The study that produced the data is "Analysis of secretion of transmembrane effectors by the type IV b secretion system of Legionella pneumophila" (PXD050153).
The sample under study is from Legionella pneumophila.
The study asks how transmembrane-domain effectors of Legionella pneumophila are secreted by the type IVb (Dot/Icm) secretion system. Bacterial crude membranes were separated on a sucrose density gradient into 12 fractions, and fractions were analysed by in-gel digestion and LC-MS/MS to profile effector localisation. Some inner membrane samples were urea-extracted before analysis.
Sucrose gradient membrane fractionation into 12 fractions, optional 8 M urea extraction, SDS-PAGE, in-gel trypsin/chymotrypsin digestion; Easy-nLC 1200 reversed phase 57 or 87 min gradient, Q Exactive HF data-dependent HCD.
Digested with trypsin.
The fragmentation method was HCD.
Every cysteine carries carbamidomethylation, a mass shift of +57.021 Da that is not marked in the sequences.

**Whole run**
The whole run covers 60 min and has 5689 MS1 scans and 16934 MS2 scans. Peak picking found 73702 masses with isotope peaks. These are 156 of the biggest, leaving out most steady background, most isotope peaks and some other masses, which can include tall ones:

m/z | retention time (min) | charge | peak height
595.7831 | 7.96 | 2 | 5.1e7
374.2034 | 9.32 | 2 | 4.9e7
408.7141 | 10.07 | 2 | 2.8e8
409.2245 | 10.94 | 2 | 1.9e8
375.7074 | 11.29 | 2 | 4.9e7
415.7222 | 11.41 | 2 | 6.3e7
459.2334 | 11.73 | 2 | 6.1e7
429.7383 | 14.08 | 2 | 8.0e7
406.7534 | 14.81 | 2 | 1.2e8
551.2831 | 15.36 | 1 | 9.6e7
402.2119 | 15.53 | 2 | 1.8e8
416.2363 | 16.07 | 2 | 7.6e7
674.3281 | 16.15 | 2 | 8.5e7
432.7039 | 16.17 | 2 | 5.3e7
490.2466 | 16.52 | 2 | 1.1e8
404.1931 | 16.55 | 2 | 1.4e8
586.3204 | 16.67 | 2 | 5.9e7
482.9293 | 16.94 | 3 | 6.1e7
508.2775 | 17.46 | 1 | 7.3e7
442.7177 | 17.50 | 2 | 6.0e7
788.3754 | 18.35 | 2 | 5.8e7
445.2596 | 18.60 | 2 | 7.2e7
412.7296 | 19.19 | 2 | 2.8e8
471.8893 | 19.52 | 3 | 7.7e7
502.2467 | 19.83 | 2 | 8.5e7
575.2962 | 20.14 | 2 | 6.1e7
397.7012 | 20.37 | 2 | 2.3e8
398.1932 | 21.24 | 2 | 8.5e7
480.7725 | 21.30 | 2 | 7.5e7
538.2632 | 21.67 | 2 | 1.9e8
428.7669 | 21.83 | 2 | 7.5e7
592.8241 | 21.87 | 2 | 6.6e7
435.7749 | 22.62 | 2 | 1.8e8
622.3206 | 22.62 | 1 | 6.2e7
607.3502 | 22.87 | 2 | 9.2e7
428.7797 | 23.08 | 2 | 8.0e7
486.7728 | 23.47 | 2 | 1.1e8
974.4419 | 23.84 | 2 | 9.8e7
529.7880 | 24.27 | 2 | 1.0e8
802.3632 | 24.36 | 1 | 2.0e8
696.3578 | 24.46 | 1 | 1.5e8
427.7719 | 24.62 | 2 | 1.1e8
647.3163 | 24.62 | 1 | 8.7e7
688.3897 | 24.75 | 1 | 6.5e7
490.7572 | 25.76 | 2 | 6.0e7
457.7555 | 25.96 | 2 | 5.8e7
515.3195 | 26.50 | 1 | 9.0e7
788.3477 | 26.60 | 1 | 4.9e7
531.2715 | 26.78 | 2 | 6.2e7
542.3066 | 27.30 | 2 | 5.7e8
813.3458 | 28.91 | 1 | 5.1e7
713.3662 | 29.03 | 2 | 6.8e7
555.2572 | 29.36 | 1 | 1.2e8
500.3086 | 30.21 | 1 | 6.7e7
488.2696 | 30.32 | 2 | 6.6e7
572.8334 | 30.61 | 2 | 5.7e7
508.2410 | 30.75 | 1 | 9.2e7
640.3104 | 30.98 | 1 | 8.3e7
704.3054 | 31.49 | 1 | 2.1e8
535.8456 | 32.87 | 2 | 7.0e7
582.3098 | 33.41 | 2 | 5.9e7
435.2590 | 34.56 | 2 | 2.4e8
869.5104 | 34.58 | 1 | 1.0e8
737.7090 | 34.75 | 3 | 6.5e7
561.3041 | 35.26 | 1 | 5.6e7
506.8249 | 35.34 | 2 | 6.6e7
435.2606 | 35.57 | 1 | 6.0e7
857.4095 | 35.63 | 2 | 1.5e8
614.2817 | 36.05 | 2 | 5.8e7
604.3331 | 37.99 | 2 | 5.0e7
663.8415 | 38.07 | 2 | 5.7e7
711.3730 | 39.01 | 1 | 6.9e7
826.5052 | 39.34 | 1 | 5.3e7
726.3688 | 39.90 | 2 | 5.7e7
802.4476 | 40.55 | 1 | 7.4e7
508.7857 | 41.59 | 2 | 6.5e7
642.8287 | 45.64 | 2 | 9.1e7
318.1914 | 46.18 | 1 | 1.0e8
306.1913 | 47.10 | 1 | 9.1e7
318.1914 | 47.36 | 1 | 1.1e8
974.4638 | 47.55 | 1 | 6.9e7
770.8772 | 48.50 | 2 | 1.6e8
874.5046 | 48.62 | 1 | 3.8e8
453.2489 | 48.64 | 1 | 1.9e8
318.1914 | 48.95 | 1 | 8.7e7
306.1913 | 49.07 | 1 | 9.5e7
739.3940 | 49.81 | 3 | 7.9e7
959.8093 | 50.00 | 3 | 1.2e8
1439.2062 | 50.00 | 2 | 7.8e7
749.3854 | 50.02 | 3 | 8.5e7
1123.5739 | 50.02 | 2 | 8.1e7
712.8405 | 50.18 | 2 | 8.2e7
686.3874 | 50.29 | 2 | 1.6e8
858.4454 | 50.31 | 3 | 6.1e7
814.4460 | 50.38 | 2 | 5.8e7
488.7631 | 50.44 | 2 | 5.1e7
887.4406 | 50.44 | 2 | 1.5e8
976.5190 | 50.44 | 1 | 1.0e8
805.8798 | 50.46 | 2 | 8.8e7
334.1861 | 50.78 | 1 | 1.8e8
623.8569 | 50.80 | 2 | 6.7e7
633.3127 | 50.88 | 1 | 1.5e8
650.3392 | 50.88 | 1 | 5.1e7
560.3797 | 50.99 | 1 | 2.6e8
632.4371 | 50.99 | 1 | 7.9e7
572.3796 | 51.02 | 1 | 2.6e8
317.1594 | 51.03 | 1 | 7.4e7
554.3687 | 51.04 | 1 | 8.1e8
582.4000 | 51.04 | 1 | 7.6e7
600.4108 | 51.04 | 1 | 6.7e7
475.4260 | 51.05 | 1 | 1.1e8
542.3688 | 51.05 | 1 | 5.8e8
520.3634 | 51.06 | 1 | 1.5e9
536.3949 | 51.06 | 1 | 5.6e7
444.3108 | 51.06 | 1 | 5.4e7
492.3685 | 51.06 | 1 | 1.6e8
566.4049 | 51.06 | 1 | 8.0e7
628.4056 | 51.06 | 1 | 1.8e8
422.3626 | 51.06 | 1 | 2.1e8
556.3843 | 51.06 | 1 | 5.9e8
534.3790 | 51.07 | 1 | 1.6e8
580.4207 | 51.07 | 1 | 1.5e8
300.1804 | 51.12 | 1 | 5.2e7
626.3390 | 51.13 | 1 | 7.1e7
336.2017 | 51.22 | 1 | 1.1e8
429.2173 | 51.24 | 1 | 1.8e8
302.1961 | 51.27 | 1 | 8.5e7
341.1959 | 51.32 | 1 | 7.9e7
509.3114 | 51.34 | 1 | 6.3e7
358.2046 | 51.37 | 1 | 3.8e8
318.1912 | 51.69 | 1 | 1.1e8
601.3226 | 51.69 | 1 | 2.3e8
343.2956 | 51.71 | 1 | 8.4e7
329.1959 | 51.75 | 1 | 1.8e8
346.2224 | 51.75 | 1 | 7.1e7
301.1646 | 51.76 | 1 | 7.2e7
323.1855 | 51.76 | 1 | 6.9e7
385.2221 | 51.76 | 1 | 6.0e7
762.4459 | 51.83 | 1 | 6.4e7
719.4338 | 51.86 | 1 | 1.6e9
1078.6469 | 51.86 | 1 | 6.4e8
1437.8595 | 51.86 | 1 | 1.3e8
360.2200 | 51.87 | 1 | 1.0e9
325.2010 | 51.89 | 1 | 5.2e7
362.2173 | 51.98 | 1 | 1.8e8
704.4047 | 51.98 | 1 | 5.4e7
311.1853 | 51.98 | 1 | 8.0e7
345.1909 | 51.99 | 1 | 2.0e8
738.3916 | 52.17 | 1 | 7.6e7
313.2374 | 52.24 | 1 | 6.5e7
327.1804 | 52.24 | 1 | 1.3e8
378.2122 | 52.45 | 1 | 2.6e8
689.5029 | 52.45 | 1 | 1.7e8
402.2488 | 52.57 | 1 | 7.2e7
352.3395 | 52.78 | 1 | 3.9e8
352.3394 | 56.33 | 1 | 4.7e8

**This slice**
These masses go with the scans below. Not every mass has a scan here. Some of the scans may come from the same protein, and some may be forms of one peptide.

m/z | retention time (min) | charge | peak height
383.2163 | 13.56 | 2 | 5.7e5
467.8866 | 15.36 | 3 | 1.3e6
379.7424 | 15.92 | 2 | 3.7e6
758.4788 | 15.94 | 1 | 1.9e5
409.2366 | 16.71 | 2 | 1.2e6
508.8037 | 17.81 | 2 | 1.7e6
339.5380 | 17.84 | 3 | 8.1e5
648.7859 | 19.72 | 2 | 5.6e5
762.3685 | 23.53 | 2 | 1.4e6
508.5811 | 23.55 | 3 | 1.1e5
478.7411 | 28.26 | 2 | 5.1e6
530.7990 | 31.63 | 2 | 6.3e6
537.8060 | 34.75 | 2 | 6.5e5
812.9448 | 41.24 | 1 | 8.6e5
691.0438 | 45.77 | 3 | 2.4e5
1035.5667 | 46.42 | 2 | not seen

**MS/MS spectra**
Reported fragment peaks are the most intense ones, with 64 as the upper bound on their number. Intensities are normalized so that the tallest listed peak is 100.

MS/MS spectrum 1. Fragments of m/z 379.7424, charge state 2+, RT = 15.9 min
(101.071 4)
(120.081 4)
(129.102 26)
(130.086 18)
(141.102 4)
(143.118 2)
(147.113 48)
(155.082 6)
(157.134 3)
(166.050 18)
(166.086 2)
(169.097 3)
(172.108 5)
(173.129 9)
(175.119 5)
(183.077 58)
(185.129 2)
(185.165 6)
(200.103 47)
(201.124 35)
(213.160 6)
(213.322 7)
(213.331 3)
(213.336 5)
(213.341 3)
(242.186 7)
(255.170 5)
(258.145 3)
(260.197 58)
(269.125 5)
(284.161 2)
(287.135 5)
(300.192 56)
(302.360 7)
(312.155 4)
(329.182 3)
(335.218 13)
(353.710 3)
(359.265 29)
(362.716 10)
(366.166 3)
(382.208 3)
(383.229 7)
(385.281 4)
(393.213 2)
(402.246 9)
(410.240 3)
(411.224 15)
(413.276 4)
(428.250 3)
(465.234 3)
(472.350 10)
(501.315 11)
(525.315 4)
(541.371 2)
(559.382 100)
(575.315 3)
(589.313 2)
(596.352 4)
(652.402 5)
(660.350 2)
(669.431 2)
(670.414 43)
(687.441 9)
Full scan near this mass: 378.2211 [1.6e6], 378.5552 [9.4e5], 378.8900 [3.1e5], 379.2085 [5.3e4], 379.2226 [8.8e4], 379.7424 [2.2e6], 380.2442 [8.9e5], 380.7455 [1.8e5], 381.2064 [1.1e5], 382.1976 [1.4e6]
Ranking:
  AQSIVIK	99%
Source protein: Chaperone protein DnaK (dnaK, O32482)
What each peak is:
imm(Q): 101.07
y1-18: 129.10
y1-17: 130.09
y1: 147.11
a2: 172.11
int(SI-28): 173.13
b2-17: 183.08
int(IV-28): 185.17
b2: 200.10
int(SI): 201.12
int(IV): 213.16
y2-18: 242.19
y2: 260.20
b3-18: 269.13
b3: 287.14
int(SIV): 300.19
int(QSI): 329.18
y6-18(2+): 335.22
y3: 359.27
b4-18: 382.21
int(SIVI): 413.28
int(QSIV): 428.25
y4: 472.35
y5-18: 541.37
y5: 559.38
y6-18: 669.43
y6-17: 670.41
y6: 687.44

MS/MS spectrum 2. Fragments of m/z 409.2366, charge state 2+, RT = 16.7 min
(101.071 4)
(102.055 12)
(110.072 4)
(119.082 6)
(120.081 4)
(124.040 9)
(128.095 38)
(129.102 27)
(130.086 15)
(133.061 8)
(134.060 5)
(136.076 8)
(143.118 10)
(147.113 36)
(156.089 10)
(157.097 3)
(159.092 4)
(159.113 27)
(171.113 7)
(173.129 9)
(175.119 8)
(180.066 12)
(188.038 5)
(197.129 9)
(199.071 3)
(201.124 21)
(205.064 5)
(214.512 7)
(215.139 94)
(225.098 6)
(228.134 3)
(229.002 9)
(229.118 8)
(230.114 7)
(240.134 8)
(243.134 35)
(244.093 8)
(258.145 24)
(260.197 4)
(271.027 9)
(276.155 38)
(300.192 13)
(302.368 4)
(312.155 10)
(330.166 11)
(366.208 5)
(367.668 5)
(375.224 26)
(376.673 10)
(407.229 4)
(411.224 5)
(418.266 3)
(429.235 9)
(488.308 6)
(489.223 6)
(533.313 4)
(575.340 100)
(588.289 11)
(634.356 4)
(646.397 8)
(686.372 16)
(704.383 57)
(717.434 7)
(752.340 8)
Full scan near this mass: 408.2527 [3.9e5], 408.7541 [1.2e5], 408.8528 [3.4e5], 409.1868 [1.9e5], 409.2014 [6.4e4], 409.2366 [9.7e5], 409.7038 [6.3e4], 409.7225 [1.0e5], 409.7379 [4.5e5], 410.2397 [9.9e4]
Ranking:
  LESLVEK	99%
Source protein: Chaperone protein DnaK (dnaK, O32482)
What each peak is:
imm(E): 102.06
y1-18: 129.10
y1-17: 130.09
y1: 147.11
int(SL-28): 173.13
int(SL): 201.12
a2: 215.14
int(VE): 229.12
b2: 243.13
y2-18: 258.15
y2: 276.16
int(SLV): 300.19
b3-18: 312.16
b3: 330.17
y3: 375.22
int(ESLV): 429.24
y4: 488.31
y5: 575.34
y6-18: 686.37
y6: 704.38

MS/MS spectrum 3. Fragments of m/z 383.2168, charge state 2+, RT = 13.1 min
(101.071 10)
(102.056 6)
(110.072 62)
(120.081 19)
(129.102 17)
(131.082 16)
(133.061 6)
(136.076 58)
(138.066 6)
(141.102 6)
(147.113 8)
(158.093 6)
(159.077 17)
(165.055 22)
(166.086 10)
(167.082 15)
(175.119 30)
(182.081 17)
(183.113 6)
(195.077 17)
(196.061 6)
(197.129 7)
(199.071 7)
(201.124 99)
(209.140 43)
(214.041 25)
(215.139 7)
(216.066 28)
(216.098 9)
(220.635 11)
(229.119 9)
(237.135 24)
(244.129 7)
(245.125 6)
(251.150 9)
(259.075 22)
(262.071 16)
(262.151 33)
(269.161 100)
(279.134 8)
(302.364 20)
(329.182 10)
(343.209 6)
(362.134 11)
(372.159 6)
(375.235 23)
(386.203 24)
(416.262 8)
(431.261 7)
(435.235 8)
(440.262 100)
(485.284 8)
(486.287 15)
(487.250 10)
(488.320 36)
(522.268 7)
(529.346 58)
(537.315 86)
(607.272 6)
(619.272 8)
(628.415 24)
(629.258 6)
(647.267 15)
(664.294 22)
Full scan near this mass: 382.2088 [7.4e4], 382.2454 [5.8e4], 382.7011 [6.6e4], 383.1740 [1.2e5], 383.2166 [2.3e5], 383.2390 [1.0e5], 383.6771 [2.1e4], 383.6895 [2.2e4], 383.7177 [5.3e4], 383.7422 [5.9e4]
Ranking:
  DIPPAPR	30%
Source protein: Chaperone protein DnaK (dnaK, O32482), if the peptide is right
What each peak is:
y1-17: 158.09
y1: 175.12
a2: 201.12
y4(2+): 220.64
b2: 229.12
y5(2+): 269.16
y3: 343.21
y4: 440.26
y5: 537.32

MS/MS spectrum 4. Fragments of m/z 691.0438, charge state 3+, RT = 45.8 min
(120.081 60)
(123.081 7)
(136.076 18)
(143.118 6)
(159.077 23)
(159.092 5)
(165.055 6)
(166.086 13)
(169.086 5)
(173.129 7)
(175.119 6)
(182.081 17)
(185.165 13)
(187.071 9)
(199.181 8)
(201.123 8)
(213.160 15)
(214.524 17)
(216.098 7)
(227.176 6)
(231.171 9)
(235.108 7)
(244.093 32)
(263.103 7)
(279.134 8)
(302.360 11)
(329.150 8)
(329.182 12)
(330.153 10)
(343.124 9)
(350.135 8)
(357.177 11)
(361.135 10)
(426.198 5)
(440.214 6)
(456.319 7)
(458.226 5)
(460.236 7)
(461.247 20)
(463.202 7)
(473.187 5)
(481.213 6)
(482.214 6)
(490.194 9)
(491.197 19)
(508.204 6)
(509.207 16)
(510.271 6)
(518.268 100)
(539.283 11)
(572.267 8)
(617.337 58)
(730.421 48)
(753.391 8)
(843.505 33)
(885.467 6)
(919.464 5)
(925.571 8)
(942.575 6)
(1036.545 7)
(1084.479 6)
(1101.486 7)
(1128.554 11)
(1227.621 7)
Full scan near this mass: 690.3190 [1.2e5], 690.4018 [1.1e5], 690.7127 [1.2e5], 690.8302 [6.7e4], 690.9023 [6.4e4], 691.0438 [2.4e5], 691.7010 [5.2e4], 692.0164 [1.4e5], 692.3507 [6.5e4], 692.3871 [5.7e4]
Ranking:
  DAGLTVSQINEVILVGGQTR selected as M+1	98%
Source protein: Chaperone protein DnaK (dnaK, O32482)
What each peak is:
a2: 159.08
int(TV-28): 173.13
y1: 175.12
int(VI-28): 185.17
b2: 187.07
int(IL-28): 199.18
int(TV): 201.12
int(VI): 213.16
a3: 216.10
int(IL): 227.18
b3: 244.09
a4: 329.18
b4: 357.18
b5-18: 440.21
b5: 458.23
y4: 461.25
y5: 518.27
b6-18: 539.28
y6: 617.34
y7: 730.42
y8: 843.51
b9: 885.47
y9: 942.58
b11: 1128.55
b12: 1227.62

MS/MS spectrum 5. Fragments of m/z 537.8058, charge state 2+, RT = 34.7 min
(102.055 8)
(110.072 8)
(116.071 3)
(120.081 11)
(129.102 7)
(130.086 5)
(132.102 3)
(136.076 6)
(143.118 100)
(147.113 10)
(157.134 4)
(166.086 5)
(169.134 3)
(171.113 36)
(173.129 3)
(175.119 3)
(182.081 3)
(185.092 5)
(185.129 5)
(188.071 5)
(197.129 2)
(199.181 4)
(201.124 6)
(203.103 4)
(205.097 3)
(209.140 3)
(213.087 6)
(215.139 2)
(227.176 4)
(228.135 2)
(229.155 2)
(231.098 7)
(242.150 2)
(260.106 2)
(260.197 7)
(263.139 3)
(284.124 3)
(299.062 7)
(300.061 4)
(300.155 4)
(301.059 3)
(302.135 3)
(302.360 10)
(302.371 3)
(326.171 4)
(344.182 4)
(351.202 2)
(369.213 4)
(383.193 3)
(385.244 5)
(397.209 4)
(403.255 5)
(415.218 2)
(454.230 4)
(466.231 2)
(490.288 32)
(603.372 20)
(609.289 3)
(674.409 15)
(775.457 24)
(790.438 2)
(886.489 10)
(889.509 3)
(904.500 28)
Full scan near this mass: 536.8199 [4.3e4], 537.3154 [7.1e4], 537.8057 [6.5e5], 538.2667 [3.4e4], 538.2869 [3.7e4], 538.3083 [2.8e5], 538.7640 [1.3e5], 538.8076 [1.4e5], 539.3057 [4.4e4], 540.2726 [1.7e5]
Ranking:
  GIETAISE[+14.0157]LK	90%
Source protein: Chaperone protein DnaK (dnaK, O32482)
What each peak is:
imm(E): 102.06
y1-18: 129.10
y1-17: 130.09
a2: 143.12
y1: 147.11
int(AI-28): 157.13
b2: 171.11
int(IS-28): 173.13
int(AI): 185.13
int(IS): 201.12
int(ET-28): 203.10
int(ET-18): 213.09
int(ET): 231.10
y2: 260.20
int(ETA-18): 284.12
b3: 300.16
int(ETA): 302.14
int(IET-18): 326.17
int(IET): 344.18
b4-18: 383.19
y3-18: 385.24
y3: 403.26
int(IETA): 415.22
b5-18: 454.23
y4: 490.29
y5: 603.37
y6: 674.41
y7: 775.46
y8-18: 886.49
y8: 904.50

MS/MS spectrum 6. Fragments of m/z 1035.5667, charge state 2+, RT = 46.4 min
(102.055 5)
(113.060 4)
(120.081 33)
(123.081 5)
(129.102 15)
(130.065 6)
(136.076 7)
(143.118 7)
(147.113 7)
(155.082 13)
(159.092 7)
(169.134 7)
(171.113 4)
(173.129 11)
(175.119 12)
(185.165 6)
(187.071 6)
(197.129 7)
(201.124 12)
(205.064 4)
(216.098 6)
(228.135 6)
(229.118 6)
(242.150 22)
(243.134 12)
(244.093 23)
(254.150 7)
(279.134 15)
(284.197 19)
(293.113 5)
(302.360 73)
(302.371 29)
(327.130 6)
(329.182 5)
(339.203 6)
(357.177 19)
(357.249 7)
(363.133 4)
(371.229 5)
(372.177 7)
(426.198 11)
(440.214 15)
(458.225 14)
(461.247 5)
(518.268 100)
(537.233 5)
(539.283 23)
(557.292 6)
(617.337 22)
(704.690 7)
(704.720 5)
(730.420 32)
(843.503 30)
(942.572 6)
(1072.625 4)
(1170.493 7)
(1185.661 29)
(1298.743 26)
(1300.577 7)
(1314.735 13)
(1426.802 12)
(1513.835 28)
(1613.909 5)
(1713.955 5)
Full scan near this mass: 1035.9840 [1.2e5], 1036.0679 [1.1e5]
Ranking:
  DAGLTVSQINEVILVGGQTR	99%
Source protein: Chaperone protein DnaK (dnaK, O32482)
What each peak is:
imm(E): 102.06
int(GL-28): 143.12
int(GL): 171.11
int(TV-28): 173.13
y1: 175.12
b2: 187.07
int(TV): 201.12
a3: 216.10
int(IN): 228.14
int(EV): 229.12
int(QI): 242.15
b3: 244.09
a4: 329.18
b4: 357.18
int(GLTV): 371.23
b5-18: 440.21
b5: 458.23
y4: 461.25
y5: 518.27
b6-18: 539.28
b6: 557.29
y6: 617.34
y7: 730.42
y8: 843.50
y9: 942.57
y11: 1185.66
y12: 1298.74
y13: 1426.80
y14: 1513.84
y16: 1713.96

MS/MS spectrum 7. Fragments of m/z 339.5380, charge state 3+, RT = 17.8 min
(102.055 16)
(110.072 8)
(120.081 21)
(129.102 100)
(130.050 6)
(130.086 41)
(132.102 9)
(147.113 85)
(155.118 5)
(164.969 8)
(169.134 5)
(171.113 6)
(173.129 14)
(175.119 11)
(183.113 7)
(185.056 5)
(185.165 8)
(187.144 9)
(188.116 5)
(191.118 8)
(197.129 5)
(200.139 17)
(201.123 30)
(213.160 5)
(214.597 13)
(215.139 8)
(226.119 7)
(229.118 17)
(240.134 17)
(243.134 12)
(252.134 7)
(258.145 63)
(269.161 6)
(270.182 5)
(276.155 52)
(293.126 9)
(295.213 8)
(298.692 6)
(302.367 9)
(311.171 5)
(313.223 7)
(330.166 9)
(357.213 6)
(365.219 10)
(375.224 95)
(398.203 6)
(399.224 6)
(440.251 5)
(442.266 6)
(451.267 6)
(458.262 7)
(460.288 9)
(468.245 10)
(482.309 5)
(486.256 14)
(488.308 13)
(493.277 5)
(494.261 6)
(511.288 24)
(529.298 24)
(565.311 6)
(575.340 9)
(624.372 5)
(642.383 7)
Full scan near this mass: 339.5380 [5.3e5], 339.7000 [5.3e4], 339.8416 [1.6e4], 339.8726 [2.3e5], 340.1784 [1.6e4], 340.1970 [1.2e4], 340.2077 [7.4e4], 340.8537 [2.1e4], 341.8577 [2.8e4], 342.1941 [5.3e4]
Against scan 2, this peptide measures about 199.13 Da heavier. The peaks in common include that scan's y1, y2, y3, y4 and y5. Moved by the same mass: scan 2's b2 to 442.27 (b4 here), b3 to 529.30 (b5 here).
Ranking:
  AKLESLVEK	99%
Source protein: Chaperone protein DnaK (dnaK, O32482)
What each peak is:
imm(E): 102.06
y1-18: 129.10
y1-17: 130.09
y1: 147.11
int(SL-28): 173.13
b2-17: 183.11
int(LV-28): 185.17
y3(2+): 188.12
b2: 200.14
int(SL): 201.12
int(LV): 213.16
int(LE-28): 215.14
int(VE): 229.12
int(LE): 243.13
y2-18: 258.15
y2: 276.16
b3-18: 295.21
b3: 313.22
int(LES): 330.17
y3-18: 357.21
y3: 375.22
b4: 442.27
int(KLES): 458.26
y4: 488.31
b5-18: 511.29
b5: 529.30
y5: 575.34
b6-18: 624.37
b6: 642.38

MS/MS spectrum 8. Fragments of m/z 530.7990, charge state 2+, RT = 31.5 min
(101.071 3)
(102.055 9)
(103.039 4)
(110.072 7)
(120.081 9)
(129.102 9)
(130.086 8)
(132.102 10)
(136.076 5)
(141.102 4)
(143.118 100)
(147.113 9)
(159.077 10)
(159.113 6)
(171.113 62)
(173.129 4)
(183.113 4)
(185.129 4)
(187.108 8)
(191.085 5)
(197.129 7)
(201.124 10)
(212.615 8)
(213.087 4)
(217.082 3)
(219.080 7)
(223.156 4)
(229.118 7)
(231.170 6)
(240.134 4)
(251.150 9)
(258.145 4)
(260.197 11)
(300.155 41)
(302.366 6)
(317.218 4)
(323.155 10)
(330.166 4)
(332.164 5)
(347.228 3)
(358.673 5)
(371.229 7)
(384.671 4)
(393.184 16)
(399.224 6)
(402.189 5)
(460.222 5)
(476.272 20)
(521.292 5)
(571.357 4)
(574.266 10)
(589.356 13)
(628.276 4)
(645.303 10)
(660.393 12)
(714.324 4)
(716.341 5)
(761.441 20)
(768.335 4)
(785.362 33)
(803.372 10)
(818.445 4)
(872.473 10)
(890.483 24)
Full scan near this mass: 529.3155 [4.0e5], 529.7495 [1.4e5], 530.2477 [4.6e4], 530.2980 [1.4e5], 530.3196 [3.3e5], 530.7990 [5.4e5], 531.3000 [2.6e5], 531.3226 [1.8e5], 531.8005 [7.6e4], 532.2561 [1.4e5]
Relative to scan 5, this peptide measures about 14.01 Da lighter. Shared peaks include that scan's b2, b3, y1 and y2. Shifted by that mass: that scan's y4 to 476.27, y5 to 589.36, y6 to 660.39, y7 to 761.44, y8 to 890.48.
Ranking:
  GIETAISELK	99%
Source protein: Chaperone protein DnaK (dnaK, O32482)
What each peak is:
imm(E): 102.06
y1-18: 129.10
y1-17: 130.09
a2: 143.12
y1: 147.11
b2: 171.11
int(IS-28): 173.13
int(IS-18): 183.11
int(AI): 185.13
int(IS): 201.12
int(SE): 217.08
y2: 260.20
b3: 300.16
int(ISE): 330.17
y3-18: 371.23
y4: 476.27
y5: 589.36
y6: 660.39
y7: 761.44
y8-18: 872.47
y8: 890.48

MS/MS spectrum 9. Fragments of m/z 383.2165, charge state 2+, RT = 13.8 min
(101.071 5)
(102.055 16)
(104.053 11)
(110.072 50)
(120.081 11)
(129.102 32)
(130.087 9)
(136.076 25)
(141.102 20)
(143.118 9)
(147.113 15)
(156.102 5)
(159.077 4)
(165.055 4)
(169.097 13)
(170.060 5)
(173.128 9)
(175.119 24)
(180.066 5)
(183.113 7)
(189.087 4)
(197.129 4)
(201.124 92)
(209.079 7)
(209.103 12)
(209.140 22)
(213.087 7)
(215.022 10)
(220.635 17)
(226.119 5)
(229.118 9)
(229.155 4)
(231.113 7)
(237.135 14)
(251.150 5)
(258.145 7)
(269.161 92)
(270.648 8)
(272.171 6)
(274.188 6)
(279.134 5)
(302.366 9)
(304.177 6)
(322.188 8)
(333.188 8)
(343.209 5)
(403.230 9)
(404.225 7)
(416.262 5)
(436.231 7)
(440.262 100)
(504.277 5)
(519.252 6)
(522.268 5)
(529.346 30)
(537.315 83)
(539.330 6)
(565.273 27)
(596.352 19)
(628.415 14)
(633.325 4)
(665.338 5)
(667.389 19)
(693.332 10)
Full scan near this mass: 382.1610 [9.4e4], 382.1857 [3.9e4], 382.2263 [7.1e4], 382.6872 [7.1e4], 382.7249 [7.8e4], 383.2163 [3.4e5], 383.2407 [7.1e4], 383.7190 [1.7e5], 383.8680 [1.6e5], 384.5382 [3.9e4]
Ranking:
  DIPPAPR	80%
Source protein: Chaperone protein DnaK (dnaK, O32482), if the peptide is right
What each peak is:
int(PA-28): 141.10
int(PA): 169.10
y1: 175.12
a2: 201.12
y4(2+): 220.64
b2: 229.12
y5(2+): 269.16
y2: 272.17
y3: 343.21
y4: 440.26
y5: 537.32

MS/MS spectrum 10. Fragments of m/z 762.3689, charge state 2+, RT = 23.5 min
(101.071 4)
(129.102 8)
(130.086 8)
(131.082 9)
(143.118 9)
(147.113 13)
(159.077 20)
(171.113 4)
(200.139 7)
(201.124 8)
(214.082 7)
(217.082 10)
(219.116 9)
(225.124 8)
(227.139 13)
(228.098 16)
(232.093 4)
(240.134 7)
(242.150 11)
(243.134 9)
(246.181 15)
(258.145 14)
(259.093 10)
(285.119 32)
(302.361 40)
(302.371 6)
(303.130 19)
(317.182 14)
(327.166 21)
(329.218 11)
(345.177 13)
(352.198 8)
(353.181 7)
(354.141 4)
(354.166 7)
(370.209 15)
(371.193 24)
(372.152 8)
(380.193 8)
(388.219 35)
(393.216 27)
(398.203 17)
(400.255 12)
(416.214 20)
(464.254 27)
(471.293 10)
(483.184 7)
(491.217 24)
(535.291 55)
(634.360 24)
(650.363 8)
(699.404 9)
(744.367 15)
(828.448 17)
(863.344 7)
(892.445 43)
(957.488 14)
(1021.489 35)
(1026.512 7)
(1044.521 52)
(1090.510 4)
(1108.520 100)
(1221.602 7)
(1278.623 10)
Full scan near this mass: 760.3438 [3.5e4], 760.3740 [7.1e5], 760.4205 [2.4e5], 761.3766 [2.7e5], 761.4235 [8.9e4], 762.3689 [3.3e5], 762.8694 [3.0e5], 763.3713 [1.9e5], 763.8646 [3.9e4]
Ranking:
  ASSGLSEEEVAAM[+15.9949]VK	99%
Source protein: Chaperone protein DnaK (dnaK, O32482)
What each peak is:
y1-18: 129.10
y1-17: 130.09
a2: 131.08
int(GL-28): 143.12
y1: 147.11
b2: 159.08
int(GL): 171.11
int(LS): 201.12
int(SSG-18): 214.08
int(SE): 217.08
b3-18: 228.10
int(SSG): 232.09
int(SGL-18): 240.13
int(VAA): 242.15
y2: 246.18
int(SGL): 258.15
int(EE): 259.09
b4-18: 285.12
b4: 303.13
y3-64: 329.22
int(SSGL): 345.18
int(EVAA): 371.19
a5: 388.22
y3: 393.22
b5-18: 398.20
y4-64: 400.26
b5: 416.21
y4: 464.25
y5-64: 471.29
y5: 535.29
y6: 634.36
y7-64: 699.40
y8-64: 828.45
y8: 892.45
y9-64: 957.49
y9: 1021.49
y10-64: 1044.52
y10-18: 1090.51
y10: 1108.52
y11: 1221.60
y12: 1278.62

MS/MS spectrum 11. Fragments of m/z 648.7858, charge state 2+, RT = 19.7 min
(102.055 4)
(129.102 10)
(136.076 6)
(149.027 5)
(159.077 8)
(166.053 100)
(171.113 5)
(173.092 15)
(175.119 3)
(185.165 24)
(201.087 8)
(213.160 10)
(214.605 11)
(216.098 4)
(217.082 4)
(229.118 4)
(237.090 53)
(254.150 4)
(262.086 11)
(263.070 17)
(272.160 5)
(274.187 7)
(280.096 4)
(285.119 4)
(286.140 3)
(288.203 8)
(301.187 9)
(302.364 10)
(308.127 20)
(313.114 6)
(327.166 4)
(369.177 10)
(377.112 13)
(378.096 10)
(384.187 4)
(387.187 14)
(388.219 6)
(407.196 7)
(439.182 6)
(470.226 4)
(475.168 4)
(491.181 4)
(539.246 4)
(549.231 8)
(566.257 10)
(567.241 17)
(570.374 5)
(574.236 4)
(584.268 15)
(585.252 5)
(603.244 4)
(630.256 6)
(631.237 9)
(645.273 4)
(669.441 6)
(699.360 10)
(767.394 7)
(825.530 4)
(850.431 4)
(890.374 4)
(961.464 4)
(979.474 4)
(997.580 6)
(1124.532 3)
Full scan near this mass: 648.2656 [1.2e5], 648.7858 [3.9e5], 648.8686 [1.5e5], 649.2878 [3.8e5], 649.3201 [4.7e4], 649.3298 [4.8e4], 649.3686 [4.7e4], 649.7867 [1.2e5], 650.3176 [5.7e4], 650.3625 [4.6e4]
Against scan 10, the neutral mass is about 227.17 Da lighter. Recurring here: that scan's b2. Moved by the same mass: scan 10's y3 to 166.05 (y1 here), y4 to 237.09 (y2 here), y5 to 308.13 (y3 here), y6 to 407.20 (y4 here).
Ranking:
  ASSGLSEEEVAAM[+15.9949]	80%
Source protein: Chaperone protein DnaK (dnaK, O32482), if the peptide is right
What each peak is:
imm(E): 102.06
b2: 159.08
y1: 166.05
y2-64: 173.09
y2: 237.09
b4-18: 285.12
y3: 308.13
int(GLSE): 387.19
y4: 407.20
int(SEEE): 475.17
b9: 890.37

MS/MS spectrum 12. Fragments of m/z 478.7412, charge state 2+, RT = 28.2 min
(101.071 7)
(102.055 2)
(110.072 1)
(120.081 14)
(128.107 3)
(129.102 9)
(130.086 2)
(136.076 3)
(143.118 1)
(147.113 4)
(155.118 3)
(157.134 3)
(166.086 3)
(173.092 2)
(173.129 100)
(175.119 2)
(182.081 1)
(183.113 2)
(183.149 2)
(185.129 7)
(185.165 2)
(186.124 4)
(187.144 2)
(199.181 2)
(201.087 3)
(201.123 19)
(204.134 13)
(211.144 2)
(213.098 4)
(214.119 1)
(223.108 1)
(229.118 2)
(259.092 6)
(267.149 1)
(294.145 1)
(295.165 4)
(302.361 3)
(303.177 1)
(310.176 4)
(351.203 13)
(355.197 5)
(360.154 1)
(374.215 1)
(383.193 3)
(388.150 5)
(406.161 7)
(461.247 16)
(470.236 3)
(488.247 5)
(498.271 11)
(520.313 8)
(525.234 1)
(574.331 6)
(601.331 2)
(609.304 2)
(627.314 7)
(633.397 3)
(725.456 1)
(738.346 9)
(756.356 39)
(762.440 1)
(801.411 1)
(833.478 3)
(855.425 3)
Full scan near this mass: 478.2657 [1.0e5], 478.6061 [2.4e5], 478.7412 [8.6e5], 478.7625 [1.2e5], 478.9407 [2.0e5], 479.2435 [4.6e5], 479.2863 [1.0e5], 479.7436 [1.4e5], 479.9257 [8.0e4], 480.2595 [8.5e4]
Ranking:
  TVEEFFGK	99%
Source protein: Chaperone protein DnaK (dnaK, O32482)
What each peak is:
imm(E): 102.06
imm(F): 120.08
y1-18: 129.10
y1-17: 130.09
y1: 147.11
a2: 173.13
b2-18: 183.11
y2-18: 186.12
b2: 201.12
y2: 204.13
int(VE): 229.12
int(EE): 259.09
y3: 351.20
int(EEF-18): 388.15
int(EEF): 406.16
y4: 498.27
y5-18: 609.30
y5: 627.31
y6-18: 738.35
y6: 756.36
y7: 855.43

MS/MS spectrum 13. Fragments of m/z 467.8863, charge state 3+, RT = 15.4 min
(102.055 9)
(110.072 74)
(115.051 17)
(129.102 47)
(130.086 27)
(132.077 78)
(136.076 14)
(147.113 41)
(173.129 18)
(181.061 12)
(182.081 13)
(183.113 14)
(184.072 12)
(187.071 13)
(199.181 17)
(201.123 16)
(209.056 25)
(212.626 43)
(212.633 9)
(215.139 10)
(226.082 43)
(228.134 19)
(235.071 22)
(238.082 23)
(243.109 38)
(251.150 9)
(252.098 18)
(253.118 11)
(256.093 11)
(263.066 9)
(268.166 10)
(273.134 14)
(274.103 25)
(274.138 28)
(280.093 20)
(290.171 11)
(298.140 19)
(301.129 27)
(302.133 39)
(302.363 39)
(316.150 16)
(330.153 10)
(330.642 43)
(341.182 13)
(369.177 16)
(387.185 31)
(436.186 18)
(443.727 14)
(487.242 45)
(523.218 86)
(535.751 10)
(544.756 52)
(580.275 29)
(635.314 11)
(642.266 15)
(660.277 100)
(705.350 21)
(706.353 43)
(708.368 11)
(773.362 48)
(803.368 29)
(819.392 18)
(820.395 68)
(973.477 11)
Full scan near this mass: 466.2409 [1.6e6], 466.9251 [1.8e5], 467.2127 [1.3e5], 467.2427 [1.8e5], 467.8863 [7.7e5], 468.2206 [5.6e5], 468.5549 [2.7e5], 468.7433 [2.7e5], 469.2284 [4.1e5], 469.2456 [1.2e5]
Ranking:
  NQADSLIHSCEK	99%
Source protein: Chaperone protein DnaK (dnaK, O32482)
What each peak is:
imm(E): 102.06
imm(H): 110.07
y1-18: 129.10
y1-17: 130.09
y1: 147.11
int(SL-28): 173.13
int(SL-18): 183.11
int(AD): 187.07
int(SL): 201.12
b2-17: 226.08
b2: 243.11
int(IH): 251.15
int(ADS-18): 256.09
int(ADS): 274.10
int(DSL-18): 298.14
int(DSL): 316.15
y5(2+): 330.64
y6(2+): 387.19
y3: 436.19
y7(2+): 443.73
y8(2+): 487.24
y4: 523.22
y9-18(2+): 535.75
y9(2+): 544.76
y10(2+): 580.28
y5-18: 642.27
y5: 660.28
y6: 773.36
y8: 973.48

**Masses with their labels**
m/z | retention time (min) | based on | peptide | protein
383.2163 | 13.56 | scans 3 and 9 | DIPPAPR (uncertain) | dnaK, if the peptide is right
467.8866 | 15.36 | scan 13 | NQADSLIHSCEK | dnaK
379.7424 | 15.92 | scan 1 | AQSIVIK | dnaK
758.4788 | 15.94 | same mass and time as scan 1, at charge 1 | AQSIVIK | dnaK
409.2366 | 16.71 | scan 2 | LESLVEK | dnaK
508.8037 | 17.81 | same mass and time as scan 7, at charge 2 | AKLESLVEK | dnaK
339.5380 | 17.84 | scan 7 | AKLESLVEK | dnaK
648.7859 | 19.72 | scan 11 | ASSGLSEEEVAAM[+15.9949] (uncertain) | dnaK, if the peptide is right
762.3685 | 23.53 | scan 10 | ASSGLSEEEVAAM[+15.9949]VK | dnaK
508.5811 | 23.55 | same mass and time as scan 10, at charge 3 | ASSGLSEEEVAAM[+15.9949]VK | dnaK
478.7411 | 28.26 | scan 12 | TVEEFFGK | dnaK
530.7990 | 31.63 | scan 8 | GIETAISELK | dnaK
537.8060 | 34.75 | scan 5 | GIETAISE[+14.0157]LK | dnaK
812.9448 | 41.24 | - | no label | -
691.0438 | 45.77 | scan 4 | DAGLTVSQINEVILVGGQTR selected as M+1 | dnaK
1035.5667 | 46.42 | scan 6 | DAGLTVSQINEVILVGGQTR | dnaK

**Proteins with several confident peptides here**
- Scans 1, 2, 4, 5, 6, 7, 8, 10, 12 and 13: 8 peptides of Chaperone protein DnaK (dnaK, O32482). These scans cover residues 303-311, 326-345, 352-359, 496-517, 537-548 and 564-573 of its 644 residues. Scans 3, 9 and 11 may belong here too.